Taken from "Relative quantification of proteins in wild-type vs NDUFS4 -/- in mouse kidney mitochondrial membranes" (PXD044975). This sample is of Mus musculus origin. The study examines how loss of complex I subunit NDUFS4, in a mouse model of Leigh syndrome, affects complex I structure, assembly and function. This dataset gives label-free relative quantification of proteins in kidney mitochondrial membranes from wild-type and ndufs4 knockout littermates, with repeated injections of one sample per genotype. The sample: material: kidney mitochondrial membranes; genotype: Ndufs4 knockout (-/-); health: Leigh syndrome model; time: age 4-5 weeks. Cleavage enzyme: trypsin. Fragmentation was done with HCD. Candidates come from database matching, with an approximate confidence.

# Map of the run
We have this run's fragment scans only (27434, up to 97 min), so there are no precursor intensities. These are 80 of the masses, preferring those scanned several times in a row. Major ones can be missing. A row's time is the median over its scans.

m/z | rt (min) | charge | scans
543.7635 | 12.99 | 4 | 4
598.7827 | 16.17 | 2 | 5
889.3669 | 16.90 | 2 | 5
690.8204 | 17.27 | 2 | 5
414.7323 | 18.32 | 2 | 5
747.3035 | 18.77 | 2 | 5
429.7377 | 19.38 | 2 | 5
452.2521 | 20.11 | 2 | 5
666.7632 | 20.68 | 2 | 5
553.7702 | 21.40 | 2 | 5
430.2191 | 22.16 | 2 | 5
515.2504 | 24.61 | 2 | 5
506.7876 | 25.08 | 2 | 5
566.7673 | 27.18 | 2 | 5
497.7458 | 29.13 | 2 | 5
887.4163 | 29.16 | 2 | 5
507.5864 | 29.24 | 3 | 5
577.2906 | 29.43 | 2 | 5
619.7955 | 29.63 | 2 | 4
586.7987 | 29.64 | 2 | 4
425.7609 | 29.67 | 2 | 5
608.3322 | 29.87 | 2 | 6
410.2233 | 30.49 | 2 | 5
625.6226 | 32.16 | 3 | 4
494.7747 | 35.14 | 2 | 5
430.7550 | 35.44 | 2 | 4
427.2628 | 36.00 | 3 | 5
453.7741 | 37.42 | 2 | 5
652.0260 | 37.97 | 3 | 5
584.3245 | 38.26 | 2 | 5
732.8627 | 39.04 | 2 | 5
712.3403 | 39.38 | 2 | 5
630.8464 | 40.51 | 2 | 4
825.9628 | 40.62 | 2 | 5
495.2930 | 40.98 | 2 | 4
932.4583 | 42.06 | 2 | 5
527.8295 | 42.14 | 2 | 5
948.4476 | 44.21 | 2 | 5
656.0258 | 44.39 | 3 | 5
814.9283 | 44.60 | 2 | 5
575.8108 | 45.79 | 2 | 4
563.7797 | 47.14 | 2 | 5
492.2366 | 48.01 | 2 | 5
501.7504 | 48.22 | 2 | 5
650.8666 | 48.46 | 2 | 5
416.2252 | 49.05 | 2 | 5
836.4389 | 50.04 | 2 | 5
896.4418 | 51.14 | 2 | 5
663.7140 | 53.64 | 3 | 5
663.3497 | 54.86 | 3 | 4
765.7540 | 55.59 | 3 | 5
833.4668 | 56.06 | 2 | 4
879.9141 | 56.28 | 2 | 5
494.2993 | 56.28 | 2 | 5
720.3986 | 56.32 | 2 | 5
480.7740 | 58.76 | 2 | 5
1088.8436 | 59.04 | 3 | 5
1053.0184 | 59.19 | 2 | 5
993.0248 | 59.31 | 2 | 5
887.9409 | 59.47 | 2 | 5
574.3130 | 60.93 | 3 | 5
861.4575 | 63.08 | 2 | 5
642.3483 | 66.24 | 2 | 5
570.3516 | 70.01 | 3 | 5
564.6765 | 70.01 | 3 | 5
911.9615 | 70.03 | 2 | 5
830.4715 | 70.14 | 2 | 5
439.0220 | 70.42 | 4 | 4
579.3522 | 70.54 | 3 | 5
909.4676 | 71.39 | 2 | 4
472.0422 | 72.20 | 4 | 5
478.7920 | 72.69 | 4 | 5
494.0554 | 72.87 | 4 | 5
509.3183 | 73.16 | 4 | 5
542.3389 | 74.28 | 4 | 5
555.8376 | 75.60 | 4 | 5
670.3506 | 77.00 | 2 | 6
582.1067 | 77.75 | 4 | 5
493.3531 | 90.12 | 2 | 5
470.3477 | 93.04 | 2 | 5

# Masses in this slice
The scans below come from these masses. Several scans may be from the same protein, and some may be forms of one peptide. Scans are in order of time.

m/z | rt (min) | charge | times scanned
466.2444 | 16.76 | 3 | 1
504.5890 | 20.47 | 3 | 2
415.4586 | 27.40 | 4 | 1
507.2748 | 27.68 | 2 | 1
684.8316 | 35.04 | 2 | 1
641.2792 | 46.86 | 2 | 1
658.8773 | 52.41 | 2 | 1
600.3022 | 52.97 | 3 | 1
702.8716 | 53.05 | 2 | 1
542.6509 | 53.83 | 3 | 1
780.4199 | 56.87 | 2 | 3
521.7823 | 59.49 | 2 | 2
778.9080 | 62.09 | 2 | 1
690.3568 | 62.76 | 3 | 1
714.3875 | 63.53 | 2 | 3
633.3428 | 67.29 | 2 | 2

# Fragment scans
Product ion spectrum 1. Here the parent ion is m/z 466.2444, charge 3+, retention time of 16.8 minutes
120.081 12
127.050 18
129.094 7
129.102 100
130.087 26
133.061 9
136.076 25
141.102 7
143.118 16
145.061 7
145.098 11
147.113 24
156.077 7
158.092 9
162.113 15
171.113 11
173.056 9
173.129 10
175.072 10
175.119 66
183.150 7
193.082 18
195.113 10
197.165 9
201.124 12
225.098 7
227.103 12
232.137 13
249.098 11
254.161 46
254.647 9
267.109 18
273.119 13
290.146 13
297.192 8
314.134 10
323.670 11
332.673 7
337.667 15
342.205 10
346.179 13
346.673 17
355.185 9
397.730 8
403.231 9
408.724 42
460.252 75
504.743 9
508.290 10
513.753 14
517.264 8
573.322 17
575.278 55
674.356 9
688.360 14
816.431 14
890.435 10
Best hit: KIEHSNLDGLDR (confident, 99%)
Protein: Low-density lipoprotein receptor-related protein 2 (Lrp2, A2ARV4)
Annotation: 460.252 -> y4, 175.119 -> y1, 575.278 -> y5, 346.673 -> b6-NH3++, 688.360 -> y6, 513.753 -> y9++, 273.119 -> y2-NH3, 290.146 -> y2, 346.179 -> b6-H2O++, 508.290 -> b4, 158.092 -> y1-NH3, 254.647 -> b4++, 403.231 -> y3, 355.185 -> b6++, 504.743 -> y9-H2O++

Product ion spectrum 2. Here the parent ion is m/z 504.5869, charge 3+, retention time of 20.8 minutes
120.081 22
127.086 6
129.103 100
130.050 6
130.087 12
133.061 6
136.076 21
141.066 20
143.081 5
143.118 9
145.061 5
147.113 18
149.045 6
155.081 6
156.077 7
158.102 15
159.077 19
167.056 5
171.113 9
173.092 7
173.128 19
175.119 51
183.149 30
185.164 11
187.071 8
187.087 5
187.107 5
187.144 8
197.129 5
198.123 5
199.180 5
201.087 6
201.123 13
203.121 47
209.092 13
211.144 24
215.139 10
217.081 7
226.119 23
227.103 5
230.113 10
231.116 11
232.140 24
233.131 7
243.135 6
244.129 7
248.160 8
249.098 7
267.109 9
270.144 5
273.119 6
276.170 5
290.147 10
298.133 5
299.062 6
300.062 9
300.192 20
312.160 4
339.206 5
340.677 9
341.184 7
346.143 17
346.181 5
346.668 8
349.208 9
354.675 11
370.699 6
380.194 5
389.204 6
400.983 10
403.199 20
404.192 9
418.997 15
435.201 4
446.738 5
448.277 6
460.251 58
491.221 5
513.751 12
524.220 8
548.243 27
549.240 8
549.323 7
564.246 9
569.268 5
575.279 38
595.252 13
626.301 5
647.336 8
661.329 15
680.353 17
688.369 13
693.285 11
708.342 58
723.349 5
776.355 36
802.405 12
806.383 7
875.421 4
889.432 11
Relative to scan 1, this peptide measures about 115.03 Da heavier. Recurring here: scan 1's y1, y2, y4, y5, y6 and y9++. Shifted by that mass, divided by the ion's charge: scan 1's b4++ to 312.160 (b5++ here).
Best hit: DKIEHSNLDGLDR (confident, 99%)
Protein: Low-density lipoprotein receptor-related protein 2 (Lrp2, A2ARV4)
Annotation: 460.251 -> y4, 175.119 -> y1, 575.279 -> y5, 226.119 -> b2-H2O, 688.369 -> y6, 802.405 -> y7, 513.751 -> y9++, 889.432 -> y8, 290.147 -> y2, 346.668 -> b6-H2O++, 244.129 -> b2, 806.383 -> b7-H2O, 273.119 -> y2-NH3, 227.103 -> b2-NH3, 569.268 -> y10-H2O++, 626.301 -> y11-NH3++, 380.194 -> IEH internal, 339.206 -> b3-H2O, 312.160 -> b5++

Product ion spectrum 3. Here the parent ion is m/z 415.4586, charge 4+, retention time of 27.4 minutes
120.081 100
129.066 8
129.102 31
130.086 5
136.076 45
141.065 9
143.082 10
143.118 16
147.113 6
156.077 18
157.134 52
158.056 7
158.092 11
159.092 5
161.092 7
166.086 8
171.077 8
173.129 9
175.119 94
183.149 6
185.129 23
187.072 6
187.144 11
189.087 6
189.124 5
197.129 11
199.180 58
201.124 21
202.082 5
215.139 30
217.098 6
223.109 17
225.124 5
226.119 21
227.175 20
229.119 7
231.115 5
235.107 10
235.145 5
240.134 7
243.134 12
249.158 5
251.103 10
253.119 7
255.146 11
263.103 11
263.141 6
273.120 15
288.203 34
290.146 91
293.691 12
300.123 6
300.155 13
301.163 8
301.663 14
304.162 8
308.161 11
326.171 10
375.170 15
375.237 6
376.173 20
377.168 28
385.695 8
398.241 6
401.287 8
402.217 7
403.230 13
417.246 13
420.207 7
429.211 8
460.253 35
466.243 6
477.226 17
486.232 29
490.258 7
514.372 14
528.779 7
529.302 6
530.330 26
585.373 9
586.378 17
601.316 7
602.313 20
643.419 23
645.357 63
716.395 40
Relative to scan 2, the neutral mass is about 147.07 Da heavier. Recurring here: scan 2's y1, y2 and y4. Shifted by that mass, divided by the ion's charge: scan 2's b5++ to 385.695 (b6++ here).
Best hit: FDKIEHSNLDGLDR (confident, 99%)
Protein: Low-density lipoprotein receptor-related protein 2 (Lrp2, A2ARV4)
Annotation: 120.081 -> immonium F, 175.119 -> y1, 290.146 -> y2, 460.253 -> y4, 486.232 -> b8++, 477.226 -> b8-H2O++, 273.120 -> y2-NH3, 403.230 -> y3, 308.161 -> b5-H2O++, 158.092 -> y1-NH3, 263.103 -> b2, 235.107 -> a2, 385.695 -> b6++, 429.211 -> b7++, 420.207 -> b7-H2O++, 466.243 -> y12+++

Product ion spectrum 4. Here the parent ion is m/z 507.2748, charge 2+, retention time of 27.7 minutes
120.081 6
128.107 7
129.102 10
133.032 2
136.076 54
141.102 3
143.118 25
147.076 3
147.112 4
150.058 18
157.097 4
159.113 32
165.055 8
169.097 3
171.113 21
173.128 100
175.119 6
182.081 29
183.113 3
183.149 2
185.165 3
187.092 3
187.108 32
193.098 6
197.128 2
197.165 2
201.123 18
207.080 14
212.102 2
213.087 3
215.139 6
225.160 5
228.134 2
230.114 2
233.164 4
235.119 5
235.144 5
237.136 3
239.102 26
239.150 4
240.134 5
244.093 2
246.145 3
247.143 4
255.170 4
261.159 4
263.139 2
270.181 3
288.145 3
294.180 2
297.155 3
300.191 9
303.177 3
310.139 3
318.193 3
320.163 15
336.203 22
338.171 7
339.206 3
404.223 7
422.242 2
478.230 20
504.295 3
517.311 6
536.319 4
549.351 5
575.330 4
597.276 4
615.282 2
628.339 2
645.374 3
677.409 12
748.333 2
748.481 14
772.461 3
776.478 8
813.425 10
Best hit: SIVVHPAAGY (confident, 99%)
Protein: Low-density lipoprotein receptor-related protein 2 (Lrp2, A2ARV4)
Annotation: 173.128 -> a2, 136.076 -> immonium Y, 182.081 -> y1, 239.102 -> y2, 336.203 -> VVH internal, 478.230 -> y5, 201.123 -> b2, 813.425 -> y8, 300.191 -> b3, 240.134 -> PAA internal, 536.319 -> b5, 310.139 -> y3, 297.155 -> PAAG internal, 183.113 -> b2-H2O

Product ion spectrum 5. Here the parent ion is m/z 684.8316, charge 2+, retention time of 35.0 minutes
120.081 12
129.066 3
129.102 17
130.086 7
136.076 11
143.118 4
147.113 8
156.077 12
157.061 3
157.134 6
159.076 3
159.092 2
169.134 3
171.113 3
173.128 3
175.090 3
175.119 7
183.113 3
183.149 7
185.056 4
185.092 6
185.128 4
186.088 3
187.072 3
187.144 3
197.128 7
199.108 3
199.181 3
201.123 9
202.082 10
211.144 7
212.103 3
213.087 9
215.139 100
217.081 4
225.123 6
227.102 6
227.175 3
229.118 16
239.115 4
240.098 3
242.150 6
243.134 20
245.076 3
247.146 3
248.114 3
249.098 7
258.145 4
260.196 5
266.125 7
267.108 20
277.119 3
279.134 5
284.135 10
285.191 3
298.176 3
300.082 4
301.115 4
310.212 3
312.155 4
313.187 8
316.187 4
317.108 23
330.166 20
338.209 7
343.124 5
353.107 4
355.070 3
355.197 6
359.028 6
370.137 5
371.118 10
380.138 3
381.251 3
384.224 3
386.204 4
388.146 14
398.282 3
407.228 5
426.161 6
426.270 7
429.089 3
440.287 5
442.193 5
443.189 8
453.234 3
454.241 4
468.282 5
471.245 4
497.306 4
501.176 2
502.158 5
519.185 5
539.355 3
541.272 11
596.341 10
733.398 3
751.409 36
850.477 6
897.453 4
Best hit: SNDAMVPISGIQH (confident, 99%)
Protein: Low-density lipoprotein receptor-related protein 2 (Lrp2, A2ARV4)
Annotation: 751.409 -> y7, 317.108 -> b3, 267.108 -> y2-NH3, 388.146 -> b4, 156.077 -> y1, 541.272 -> y5, 284.135 -> y2, 202.082 -> b2, 371.118 -> b4-NH3, 596.341 -> PISGIQ internal, 266.125 -> y2-H2O, 355.197 -> PISG internal, 850.477 -> y8, 468.282 -> PISGI internal, 502.158 -> b5-NH3, 519.185 -> b5, 370.137 -> b4-H2O, 258.145 -> ISG internal, 185.056 -> b2-NH3, 300.082 -> b3-NH3, 454.241 -> y4, 301.115 -> NDA internal, 386.204 -> SGIQ internal, 310.212 -> VPI internal, 298.176 -> PIS internal, 733.398 -> y7-H2O, 501.176 -> b5-H2O

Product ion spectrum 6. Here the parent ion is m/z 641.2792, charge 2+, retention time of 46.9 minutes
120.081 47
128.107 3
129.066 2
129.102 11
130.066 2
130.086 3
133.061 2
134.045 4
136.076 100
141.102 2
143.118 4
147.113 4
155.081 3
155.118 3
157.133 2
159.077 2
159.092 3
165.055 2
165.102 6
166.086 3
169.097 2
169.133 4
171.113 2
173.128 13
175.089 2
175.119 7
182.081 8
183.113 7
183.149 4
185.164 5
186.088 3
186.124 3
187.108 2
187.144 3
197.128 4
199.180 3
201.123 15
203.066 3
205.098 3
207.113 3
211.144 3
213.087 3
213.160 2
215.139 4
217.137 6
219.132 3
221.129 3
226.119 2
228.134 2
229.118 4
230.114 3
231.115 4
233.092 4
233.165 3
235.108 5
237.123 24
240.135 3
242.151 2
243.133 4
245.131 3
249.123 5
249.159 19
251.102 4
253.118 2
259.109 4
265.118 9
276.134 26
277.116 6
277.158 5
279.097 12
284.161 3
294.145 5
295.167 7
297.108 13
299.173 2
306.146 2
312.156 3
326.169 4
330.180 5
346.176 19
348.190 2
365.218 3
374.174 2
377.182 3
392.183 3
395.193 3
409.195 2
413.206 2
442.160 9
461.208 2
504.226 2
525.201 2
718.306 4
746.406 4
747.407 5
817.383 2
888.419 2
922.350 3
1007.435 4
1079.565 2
Best hit: unidentified

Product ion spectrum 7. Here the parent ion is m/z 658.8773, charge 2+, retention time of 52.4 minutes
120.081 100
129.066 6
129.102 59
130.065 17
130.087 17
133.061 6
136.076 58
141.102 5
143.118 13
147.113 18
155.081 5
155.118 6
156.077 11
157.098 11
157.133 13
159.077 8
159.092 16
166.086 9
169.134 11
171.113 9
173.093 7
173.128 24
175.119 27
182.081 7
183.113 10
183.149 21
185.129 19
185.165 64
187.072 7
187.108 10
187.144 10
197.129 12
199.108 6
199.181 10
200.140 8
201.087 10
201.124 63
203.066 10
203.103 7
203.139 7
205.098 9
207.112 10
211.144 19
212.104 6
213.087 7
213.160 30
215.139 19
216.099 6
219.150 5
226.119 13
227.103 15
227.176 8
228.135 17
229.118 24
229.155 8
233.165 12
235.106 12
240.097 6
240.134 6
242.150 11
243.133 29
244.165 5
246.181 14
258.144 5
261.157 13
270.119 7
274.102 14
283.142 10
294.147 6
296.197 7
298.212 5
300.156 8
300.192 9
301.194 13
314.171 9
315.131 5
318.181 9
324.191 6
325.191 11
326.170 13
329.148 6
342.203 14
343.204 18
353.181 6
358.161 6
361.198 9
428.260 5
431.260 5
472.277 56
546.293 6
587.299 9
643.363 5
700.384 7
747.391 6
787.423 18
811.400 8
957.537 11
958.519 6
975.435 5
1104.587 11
Best hit: VIFGISLDPEVK (confident, 99%)
Protein: Low-density lipoprotein receptor-related protein 2 (Lrp2, A2ARV4)
Annotation: 120.081 -> immonium F, 185.165 -> a2, 129.102 -> y1-H2O, 472.277 -> y4, 213.160 -> b2, 147.113 -> y1, 787.423 -> y7, 130.087 -> y1-NH3, 246.181 -> y2, 326.170 -> LDP internal, 957.537 -> y9, 1104.587 -> y10, 587.299 -> y5, 318.181 -> IFG internal, 229.155 -> y2-NH3, 700.384 -> y6, 240.134 -> GIS-H2O internal, 258.144 -> GIS internal

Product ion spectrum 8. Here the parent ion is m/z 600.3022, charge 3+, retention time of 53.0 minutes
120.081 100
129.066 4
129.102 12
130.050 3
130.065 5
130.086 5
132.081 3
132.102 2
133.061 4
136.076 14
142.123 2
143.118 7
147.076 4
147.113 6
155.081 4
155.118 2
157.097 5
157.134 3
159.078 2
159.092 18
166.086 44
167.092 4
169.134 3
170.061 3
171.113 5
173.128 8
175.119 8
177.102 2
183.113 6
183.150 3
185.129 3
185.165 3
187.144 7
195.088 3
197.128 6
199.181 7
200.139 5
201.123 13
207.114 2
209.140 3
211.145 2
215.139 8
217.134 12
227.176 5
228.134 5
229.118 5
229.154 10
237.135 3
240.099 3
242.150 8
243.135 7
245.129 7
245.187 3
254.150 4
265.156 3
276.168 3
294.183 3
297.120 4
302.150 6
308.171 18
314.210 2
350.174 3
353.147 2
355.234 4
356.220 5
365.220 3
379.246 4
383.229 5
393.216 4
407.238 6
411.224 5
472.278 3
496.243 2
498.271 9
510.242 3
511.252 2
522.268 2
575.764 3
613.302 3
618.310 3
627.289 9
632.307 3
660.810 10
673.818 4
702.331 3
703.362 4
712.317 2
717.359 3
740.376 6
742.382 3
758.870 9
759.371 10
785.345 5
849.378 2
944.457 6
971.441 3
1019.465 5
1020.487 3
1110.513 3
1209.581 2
Best hit: LGHVDQMTHPFGLTVF (confident, 99%)
Protein: Low-density lipoprotein receptor-related protein 2 (Lrp2, A2ARV4)
Annotation: 120.081 -> immonium F, 166.086 -> y1, 308.171 -> b3, 660.810 -> b12++, 759.371 -> b14-NH3++, 758.870 -> b14-H2O++, 143.118 -> a2, 302.150 -> PFG internal, 407.238 -> b4, 1019.465 -> b9, 171.113 -> b2, 379.246 -> a4, 510.242 -> b9++, 265.156 -> y2, 717.359 -> b13++, 632.307 -> b11++, 522.268 -> b5, 314.210 -> LTV internal

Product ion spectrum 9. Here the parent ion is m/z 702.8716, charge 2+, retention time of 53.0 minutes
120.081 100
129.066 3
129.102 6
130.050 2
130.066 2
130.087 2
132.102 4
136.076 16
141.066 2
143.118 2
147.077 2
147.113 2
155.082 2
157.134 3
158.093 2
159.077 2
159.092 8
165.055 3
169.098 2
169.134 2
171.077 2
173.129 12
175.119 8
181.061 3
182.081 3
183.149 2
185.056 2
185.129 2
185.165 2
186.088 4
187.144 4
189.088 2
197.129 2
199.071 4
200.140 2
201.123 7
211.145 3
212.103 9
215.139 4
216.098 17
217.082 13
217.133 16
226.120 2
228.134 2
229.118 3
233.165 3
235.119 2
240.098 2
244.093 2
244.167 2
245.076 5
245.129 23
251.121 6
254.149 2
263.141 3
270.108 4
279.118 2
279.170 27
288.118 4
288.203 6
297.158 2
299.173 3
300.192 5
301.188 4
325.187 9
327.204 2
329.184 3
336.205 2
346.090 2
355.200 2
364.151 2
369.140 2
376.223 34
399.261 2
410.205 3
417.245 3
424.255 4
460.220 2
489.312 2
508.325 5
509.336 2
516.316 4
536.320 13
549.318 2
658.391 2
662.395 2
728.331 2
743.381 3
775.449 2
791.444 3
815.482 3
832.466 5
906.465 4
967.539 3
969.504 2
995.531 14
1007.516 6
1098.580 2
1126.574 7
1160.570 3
Against scan 4, this peptide measures about 391.19 Da heavier. Recurring here: scan 4's b2, b3 and b5.
Best hit: SIVVHPAAGYMFL (confident, 99%)
Protein: Low-density lipoprotein receptor-related protein 2 (Lrp2, A2ARV4)
Annotation: 120.081 -> immonium F, 279.170 -> y2, 136.076 -> immonium Y, 995.531 -> b10, 536.320 -> b5, 173.129 -> a2, 201.123 -> b2, 1126.574 -> b11, 832.466 -> b9, 300.192 -> b3, 508.325 -> a5, 132.102 -> y1, 967.539 -> a10, 775.449 -> b8, 460.220 -> PAAGY internal, 1098.580 -> a11, 297.158 -> PAAG internal, 336.205 -> VVH internal, 399.261 -> b4

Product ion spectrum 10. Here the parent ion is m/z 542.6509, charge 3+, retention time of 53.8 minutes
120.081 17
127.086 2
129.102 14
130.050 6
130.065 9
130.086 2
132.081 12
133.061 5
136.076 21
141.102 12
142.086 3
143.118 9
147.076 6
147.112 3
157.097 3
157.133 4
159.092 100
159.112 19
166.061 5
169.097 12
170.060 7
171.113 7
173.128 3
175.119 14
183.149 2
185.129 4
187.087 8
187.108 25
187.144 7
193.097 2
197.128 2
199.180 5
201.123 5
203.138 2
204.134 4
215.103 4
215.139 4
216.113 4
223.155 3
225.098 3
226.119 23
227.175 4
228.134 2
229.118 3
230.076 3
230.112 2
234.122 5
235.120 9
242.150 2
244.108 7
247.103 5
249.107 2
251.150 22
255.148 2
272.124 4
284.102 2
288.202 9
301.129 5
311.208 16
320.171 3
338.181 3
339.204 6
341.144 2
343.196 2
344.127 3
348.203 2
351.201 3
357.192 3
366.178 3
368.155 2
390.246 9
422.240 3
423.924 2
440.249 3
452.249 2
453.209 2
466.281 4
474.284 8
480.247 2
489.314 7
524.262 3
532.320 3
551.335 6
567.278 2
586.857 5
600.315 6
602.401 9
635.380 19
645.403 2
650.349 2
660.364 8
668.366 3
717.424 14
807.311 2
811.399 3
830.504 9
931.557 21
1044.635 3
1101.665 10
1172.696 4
Best hit: LGWPAGITLDLVSKR (confident, 99%)
Protein: Low-density lipoprotein receptor-related protein 2 (Lrp2, A2ARV4)
Annotation: 159.092 -> immonium W, 226.119 -> PAG internal, 931.557 -> y8, 635.380 -> y12++, 175.119 -> y1, 717.424 -> y6, 1101.665 -> y10, 830.504 -> y7, 602.401 -> y5, 390.246 -> y3, 143.118 -> a2, 489.314 -> y4, 171.113 -> b2, 339.204 -> PAGI internal, 551.335 -> y10++, 586.857 -> y11++, 466.281 -> y8++, 1172.696 -> y11, 357.192 -> b3, 1044.635 -> y9, 440.249 -> PAGIT internal, 343.196 -> AGIT internal, 423.924 -> y12+++, 242.150 -> AGI internal

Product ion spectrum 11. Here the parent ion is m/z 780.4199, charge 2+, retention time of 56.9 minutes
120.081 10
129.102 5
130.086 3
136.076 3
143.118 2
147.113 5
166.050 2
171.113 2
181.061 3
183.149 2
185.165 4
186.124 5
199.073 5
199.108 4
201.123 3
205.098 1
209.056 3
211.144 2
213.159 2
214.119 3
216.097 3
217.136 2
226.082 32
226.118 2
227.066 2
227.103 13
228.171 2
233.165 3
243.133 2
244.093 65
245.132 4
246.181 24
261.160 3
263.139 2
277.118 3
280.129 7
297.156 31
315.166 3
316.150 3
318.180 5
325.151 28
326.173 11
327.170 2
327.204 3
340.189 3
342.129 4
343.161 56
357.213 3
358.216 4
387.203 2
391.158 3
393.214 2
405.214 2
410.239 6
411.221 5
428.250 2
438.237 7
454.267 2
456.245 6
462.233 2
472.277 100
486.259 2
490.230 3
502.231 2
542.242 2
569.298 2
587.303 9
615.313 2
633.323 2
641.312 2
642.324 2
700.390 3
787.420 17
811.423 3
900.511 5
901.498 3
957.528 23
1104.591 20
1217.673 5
Relative to scan 7, the neutral mass is about 243.09 Da heavier. The peaks in common include that scan's y1, y2, y4, y5, y6, y7, y9 and y10. Shifted by that mass: that scan's b2 to 456.245 (b4 here).
Best hit: ENVIFGISLDPEVK (confident, 99%)
Protein: Low-density lipoprotein receptor-related protein 2 (Lrp2, A2ARV4)
Annotation: 472.277 -> y4, 244.093 -> b2, 343.161 -> b3, 226.082 -> b2-H2O, 325.151 -> b3-H2O, 246.181 -> y2, 957.528 -> y9, 1104.591 -> y10, 787.420 -> y7, 227.103 -> PE internal, 326.173 -> LDP internal, 120.081 -> immonium F, 587.303 -> y5, 438.237 -> b4-H2O, 456.245 -> b4, 318.180 -> IFG internal, 900.511 -> y8, 147.113 -> y1, 129.102 -> y1-H2O, 1217.673 -> y11, 186.124 -> NV-CO internal, 342.129 -> DPE internal, 185.165 -> VI-CO internal, 199.108 -> PE-CO internal, 233.165 -> IF-CO internal, 214.119 -> NV internal, 315.166 -> a3, 700.390 -> y6, 216.097 -> a2, 201.123 -> IS internal, 327.204 -> NVI internal, 130.086 -> y1-NH3, 261.160 -> IF internal, 316.150 -> SLD internal, 357.213 -> y3-H2O, 228.171 -> y2-H2O, 171.113 -> GI internal, 405.214 -> FGIS internal, 428.250 -> a4, 454.267 -> y4-H2O, 213.159 -> VI internal, 143.118 -> GI-CO internal, 642.324 -> b6-H2O, 569.298 -> y5-H2O, 227.066 -> b2-NH3, 205.098 -> FG internal

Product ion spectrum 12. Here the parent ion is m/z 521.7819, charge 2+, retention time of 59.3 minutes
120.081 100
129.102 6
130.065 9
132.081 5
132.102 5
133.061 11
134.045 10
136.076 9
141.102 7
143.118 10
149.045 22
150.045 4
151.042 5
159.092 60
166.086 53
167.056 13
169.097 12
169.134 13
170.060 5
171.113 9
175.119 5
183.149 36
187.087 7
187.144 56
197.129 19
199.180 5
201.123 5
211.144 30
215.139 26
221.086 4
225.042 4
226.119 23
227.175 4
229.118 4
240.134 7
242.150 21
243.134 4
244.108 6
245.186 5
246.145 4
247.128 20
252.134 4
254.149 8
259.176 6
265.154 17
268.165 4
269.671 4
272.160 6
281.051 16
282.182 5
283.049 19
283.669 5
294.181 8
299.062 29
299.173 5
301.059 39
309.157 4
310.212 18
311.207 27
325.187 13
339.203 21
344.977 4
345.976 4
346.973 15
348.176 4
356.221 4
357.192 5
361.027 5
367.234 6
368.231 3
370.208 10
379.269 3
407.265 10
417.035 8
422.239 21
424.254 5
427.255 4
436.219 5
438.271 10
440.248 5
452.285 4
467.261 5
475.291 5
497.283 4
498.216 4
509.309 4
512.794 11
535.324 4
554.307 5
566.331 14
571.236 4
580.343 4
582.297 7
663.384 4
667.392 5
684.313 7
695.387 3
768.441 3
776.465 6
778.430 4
Against scan 10, the neutral mass is about 583.38 Da lighter. The peaks in common include scan 10's b2 and b3. Shifted by that mass: scan 10's y6 to 134.045 (y1 here), y7 to 247.128 (y2 here), y8 to 348.176 (y3 here).
Best hit: LGWPAGITLD (likely, 70%); else something unlisted (unlikely, 30%)
Protein: Low-density lipoprotein receptor-related protein 2 (Lrp2, A2ARV4), if the peptide is right
Annotation: 159.092 -> immonium W, 247.128 -> y2, 143.118 -> a2, 134.045 -> y1, 171.113 -> b2, 582.297 -> b6, 667.392 -> a7, 554.307 -> a6, 357.192 -> b3, 778.430 -> b8-H2O, 348.176 -> y3, 229.118 -> y2-H2O, 695.387 -> b7

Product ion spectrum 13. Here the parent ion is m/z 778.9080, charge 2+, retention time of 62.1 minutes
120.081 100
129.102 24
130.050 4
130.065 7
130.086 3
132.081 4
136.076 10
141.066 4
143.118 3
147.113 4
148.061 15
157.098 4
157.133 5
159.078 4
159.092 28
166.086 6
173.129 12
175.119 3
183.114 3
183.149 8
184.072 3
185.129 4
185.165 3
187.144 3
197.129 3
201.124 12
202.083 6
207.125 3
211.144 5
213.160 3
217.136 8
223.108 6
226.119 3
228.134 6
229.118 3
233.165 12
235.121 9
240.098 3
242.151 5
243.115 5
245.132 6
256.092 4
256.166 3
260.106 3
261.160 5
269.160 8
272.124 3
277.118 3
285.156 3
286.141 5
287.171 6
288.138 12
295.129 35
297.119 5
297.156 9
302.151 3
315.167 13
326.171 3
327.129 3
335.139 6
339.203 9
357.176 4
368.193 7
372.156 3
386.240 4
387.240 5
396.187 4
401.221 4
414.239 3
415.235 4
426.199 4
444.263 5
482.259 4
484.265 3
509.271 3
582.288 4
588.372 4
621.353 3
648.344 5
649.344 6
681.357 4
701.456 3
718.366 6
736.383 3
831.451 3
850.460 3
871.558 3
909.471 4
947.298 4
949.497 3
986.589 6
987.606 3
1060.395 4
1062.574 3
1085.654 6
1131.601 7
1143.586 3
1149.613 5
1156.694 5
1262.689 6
Best hit: GGSLVPHPFGISLFE (confident, 99%)
Protein: Low-density lipoprotein receptor-related protein 2 (Lrp2, A2ARV4)
Annotation: 120.081 -> immonium F, 295.129 -> y2, 148.061 -> y1, 315.167 -> b4, 297.156 -> b4-H2O, 1131.601 -> b12-H2O, 287.171 -> a4, 649.344 -> PHPFGI internal, 202.083 -> b3, 1262.689 -> b13, 648.344 -> b7, 1149.613 -> b12, 386.240 -> a5, 130.050 -> y1-H2O, 909.471 -> y8, 415.235 -> PFGI internal, 949.497 -> b10, 1143.586 -> y10, 1062.574 -> b11, 302.151 -> PFG internal, 277.118 -> y2-H2O, 414.239 -> b5, 184.072 -> b3-H2O

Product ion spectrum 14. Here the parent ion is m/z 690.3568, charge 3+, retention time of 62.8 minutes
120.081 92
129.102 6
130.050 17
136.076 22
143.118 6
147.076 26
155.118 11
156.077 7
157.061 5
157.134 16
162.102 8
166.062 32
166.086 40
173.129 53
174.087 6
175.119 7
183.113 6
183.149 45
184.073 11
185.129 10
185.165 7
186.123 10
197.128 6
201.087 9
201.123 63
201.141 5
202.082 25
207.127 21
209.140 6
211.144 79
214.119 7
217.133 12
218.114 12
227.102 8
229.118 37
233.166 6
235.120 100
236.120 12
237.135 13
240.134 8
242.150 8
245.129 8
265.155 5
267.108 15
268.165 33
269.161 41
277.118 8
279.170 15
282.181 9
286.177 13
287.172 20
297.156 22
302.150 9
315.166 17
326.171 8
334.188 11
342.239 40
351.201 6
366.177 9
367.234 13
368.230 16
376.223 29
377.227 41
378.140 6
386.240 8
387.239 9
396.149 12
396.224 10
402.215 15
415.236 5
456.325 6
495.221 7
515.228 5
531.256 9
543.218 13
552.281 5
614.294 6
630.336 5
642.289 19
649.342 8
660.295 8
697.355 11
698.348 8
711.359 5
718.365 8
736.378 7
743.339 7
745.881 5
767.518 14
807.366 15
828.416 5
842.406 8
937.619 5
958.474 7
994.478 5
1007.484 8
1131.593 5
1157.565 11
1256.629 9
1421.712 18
Against scan 13, this peptide measures about 512.25 Da heavier. Recurring here: scan 13's b3 and b4. Shifted by that mass: that scan's y1 to 660.295 (y5 here), y2 to 807.366 (y6 here), y8 to 1421.712 (y12 here).
Best hit: GGSLVPHPFGISLFEEHVF (confident, 99%)
Protein: Low-density lipoprotein receptor-related protein 2 (Lrp2, A2ARV4)
Annotation: 120.081 -> immonium F, 166.086 -> y1, 202.082 -> b3, 297.156 -> b4-H2O, 287.172 -> a4, 642.289 -> y5-H2O, 1421.712 -> y12, 315.166 -> b4, 807.366 -> y6, 402.215 -> y3, 543.218 -> FEEH internal, 396.149 -> EEH internal, 334.188 -> VPH internal, 184.073 -> b3-H2O, 396.224 -> b5-H2O, 366.177 -> EHV internal, 531.256 -> y4, 302.150 -> PFG internal, 649.342 -> PHPFGI internal, 1007.484 -> y8, 660.295 -> y5, 495.221 -> EEHV internal, 174.087 -> a3, 378.140 -> EEH-H2O internal, 630.336 -> b7-H2O, 828.416 -> y14++, 415.236 -> PFGI internal, 265.155 -> y2, 1131.593 -> b12-H2O, 711.359 -> y12++

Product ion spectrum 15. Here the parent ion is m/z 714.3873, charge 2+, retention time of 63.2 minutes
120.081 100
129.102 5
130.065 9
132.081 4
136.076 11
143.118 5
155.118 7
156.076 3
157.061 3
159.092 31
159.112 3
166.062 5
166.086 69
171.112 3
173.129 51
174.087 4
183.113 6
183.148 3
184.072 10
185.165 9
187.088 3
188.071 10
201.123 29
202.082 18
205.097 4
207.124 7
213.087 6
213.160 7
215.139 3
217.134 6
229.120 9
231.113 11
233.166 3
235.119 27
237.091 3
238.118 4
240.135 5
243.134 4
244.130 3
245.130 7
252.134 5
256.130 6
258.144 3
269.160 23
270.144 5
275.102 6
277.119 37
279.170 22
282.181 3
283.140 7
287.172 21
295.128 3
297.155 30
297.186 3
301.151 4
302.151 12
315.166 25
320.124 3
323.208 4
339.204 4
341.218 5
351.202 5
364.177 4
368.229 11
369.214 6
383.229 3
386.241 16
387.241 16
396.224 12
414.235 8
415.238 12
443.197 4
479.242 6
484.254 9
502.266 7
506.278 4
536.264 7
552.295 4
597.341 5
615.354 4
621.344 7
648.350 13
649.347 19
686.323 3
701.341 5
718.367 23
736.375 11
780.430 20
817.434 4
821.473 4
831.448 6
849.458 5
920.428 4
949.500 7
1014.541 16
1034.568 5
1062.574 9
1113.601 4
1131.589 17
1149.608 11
Relative to scan 13, this peptide measures about 129.04 Da lighter. Shared peaks include that scan's b3, b4, b5, b7, b11 and b12. Shifted by that mass: that scan's y2 to 166.086 (y1 here), y8 to 780.430 (y7 here), y10 to 1014.541 (y9 here).
Best hit: GGSLVPHPFGISLF (confident, 99%)
Protein: Low-density lipoprotein receptor-related protein 2 (Lrp2, A2ARV4)
Annotation: 120.081 -> immonium F, 166.086 -> y1, 297.155 -> b4-H2O, 315.166 -> b4, 279.170 -> y2, 287.172 -> a4, 780.430 -> y7, 649.347 -> PHPFGI internal, 202.082 -> b3, 1131.589 -> b12-H2O, 386.241 -> a5, 1014.541 -> y9, 648.350 -> b7, 302.151 -> PFG internal, 396.224 -> b5-H2O, 1149.608 -> b12, 184.072 -> b3-H2O, 1062.574 -> b11, 414.235 -> b5, 536.264 -> PHPFG internal, 502.266 -> PFGIS internal, 479.242 -> PHPF internal, 240.135 -> GSL-H2O internal, 174.087 -> a3, 1113.601 -> y10, 615.354 -> PFGISL internal, 258.144 -> GSL internal

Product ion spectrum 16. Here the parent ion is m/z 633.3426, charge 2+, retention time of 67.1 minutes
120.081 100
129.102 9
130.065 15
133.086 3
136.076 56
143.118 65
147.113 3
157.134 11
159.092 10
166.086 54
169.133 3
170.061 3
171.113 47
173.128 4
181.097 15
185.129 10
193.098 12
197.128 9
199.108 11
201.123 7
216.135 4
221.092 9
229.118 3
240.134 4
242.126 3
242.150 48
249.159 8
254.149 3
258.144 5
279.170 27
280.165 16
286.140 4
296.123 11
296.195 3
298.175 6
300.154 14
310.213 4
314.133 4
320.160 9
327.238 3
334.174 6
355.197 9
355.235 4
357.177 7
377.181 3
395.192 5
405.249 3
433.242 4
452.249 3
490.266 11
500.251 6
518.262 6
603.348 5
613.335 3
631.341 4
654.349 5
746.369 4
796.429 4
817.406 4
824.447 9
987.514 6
Best hit: GIALDPTVGYLF (confident, 99%)
Protein: Low-density lipoprotein receptor-related protein 2 (Lrp2, A2ARV4)
Annotation: 120.081 -> immonium F, 143.118 -> a2, 136.076 -> immonium Y, 166.086 -> y1, 242.150 -> b3, 171.113 -> b2, 279.170 -> y2, 280.165 -> PTV-H2O internal, 181.097 -> PT-H2O internal, 300.154 -> ALD internal, 193.098 -> GY-CO internal, 296.123 -> DPT-H2O internal, 199.108 -> PT internal, 157.134 -> IA-CO internal, 185.129 -> IA internal, 824.447 -> b9, 221.092 -> GY internal, 320.160 -> VGY internal, 355.197 -> PTVG internal, 201.123 -> TV internal, 334.174 -> GYL internal, 987.514 -> b10, 518.262 -> PTVGY internal, 298.175 -> PTV internal, 258.144 -> TVG internal, 631.341 -> PTVGYL internal, 173.128 -> TV-CO internal, 314.133 -> DPT internal, 355.235 -> b4, 240.134 -> TVG-H2O internal, 796.429 -> y7, 433.242 -> VGYL internal, 452.249 -> b5-H2O, 229.118 -> LD internal, 327.238 -> a4

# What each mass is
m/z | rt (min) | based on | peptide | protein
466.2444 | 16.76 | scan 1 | KIEHSNLDGLDR | Lrp2
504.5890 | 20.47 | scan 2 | DKIEHSNLDGLDR | Lrp2
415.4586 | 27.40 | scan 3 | FDKIEHSNLDGLDR | Lrp2
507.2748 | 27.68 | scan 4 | SIVVHPAAGY | Lrp2
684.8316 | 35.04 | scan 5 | SNDAMVPISGIQH | Lrp2
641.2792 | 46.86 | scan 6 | no label | -
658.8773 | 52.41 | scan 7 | VIFGISLDPEVK | Lrp2
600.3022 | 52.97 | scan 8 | LGHVDQMTHPFGLTVF | Lrp2
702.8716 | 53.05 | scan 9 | SIVVHPAAGYMFL | Lrp2
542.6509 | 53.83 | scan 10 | LGWPAGITLDLVSKR | Lrp2
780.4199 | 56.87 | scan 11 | ENVIFGISLDPEVK | Lrp2
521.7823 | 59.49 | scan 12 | LGWPAGITLD (uncertain) | Lrp2, if the peptide is right
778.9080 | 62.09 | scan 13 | GGSLVPHPFGISLFE | Lrp2
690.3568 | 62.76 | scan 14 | GGSLVPHPFGISLFEEHVF | Lrp2
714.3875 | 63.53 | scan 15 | GGSLVPHPFGISLF | Lrp2
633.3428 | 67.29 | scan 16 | GIALDPTVGYLF | Lrp2

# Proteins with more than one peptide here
- Scans 1, 2, 3, 4, 5, 7, 8, 9, 10, 11, 13, 14, 15 and 16: 14 peptides of Low-density lipoprotein receptor-related protein 2 (Lrp2, A2ARV4). These scans cover residues 513-524, 555-569, 596-614, 829-841, 890-903, 906-921 and 1754-1780 of its 4660 residues. Scan 12 may belong here too.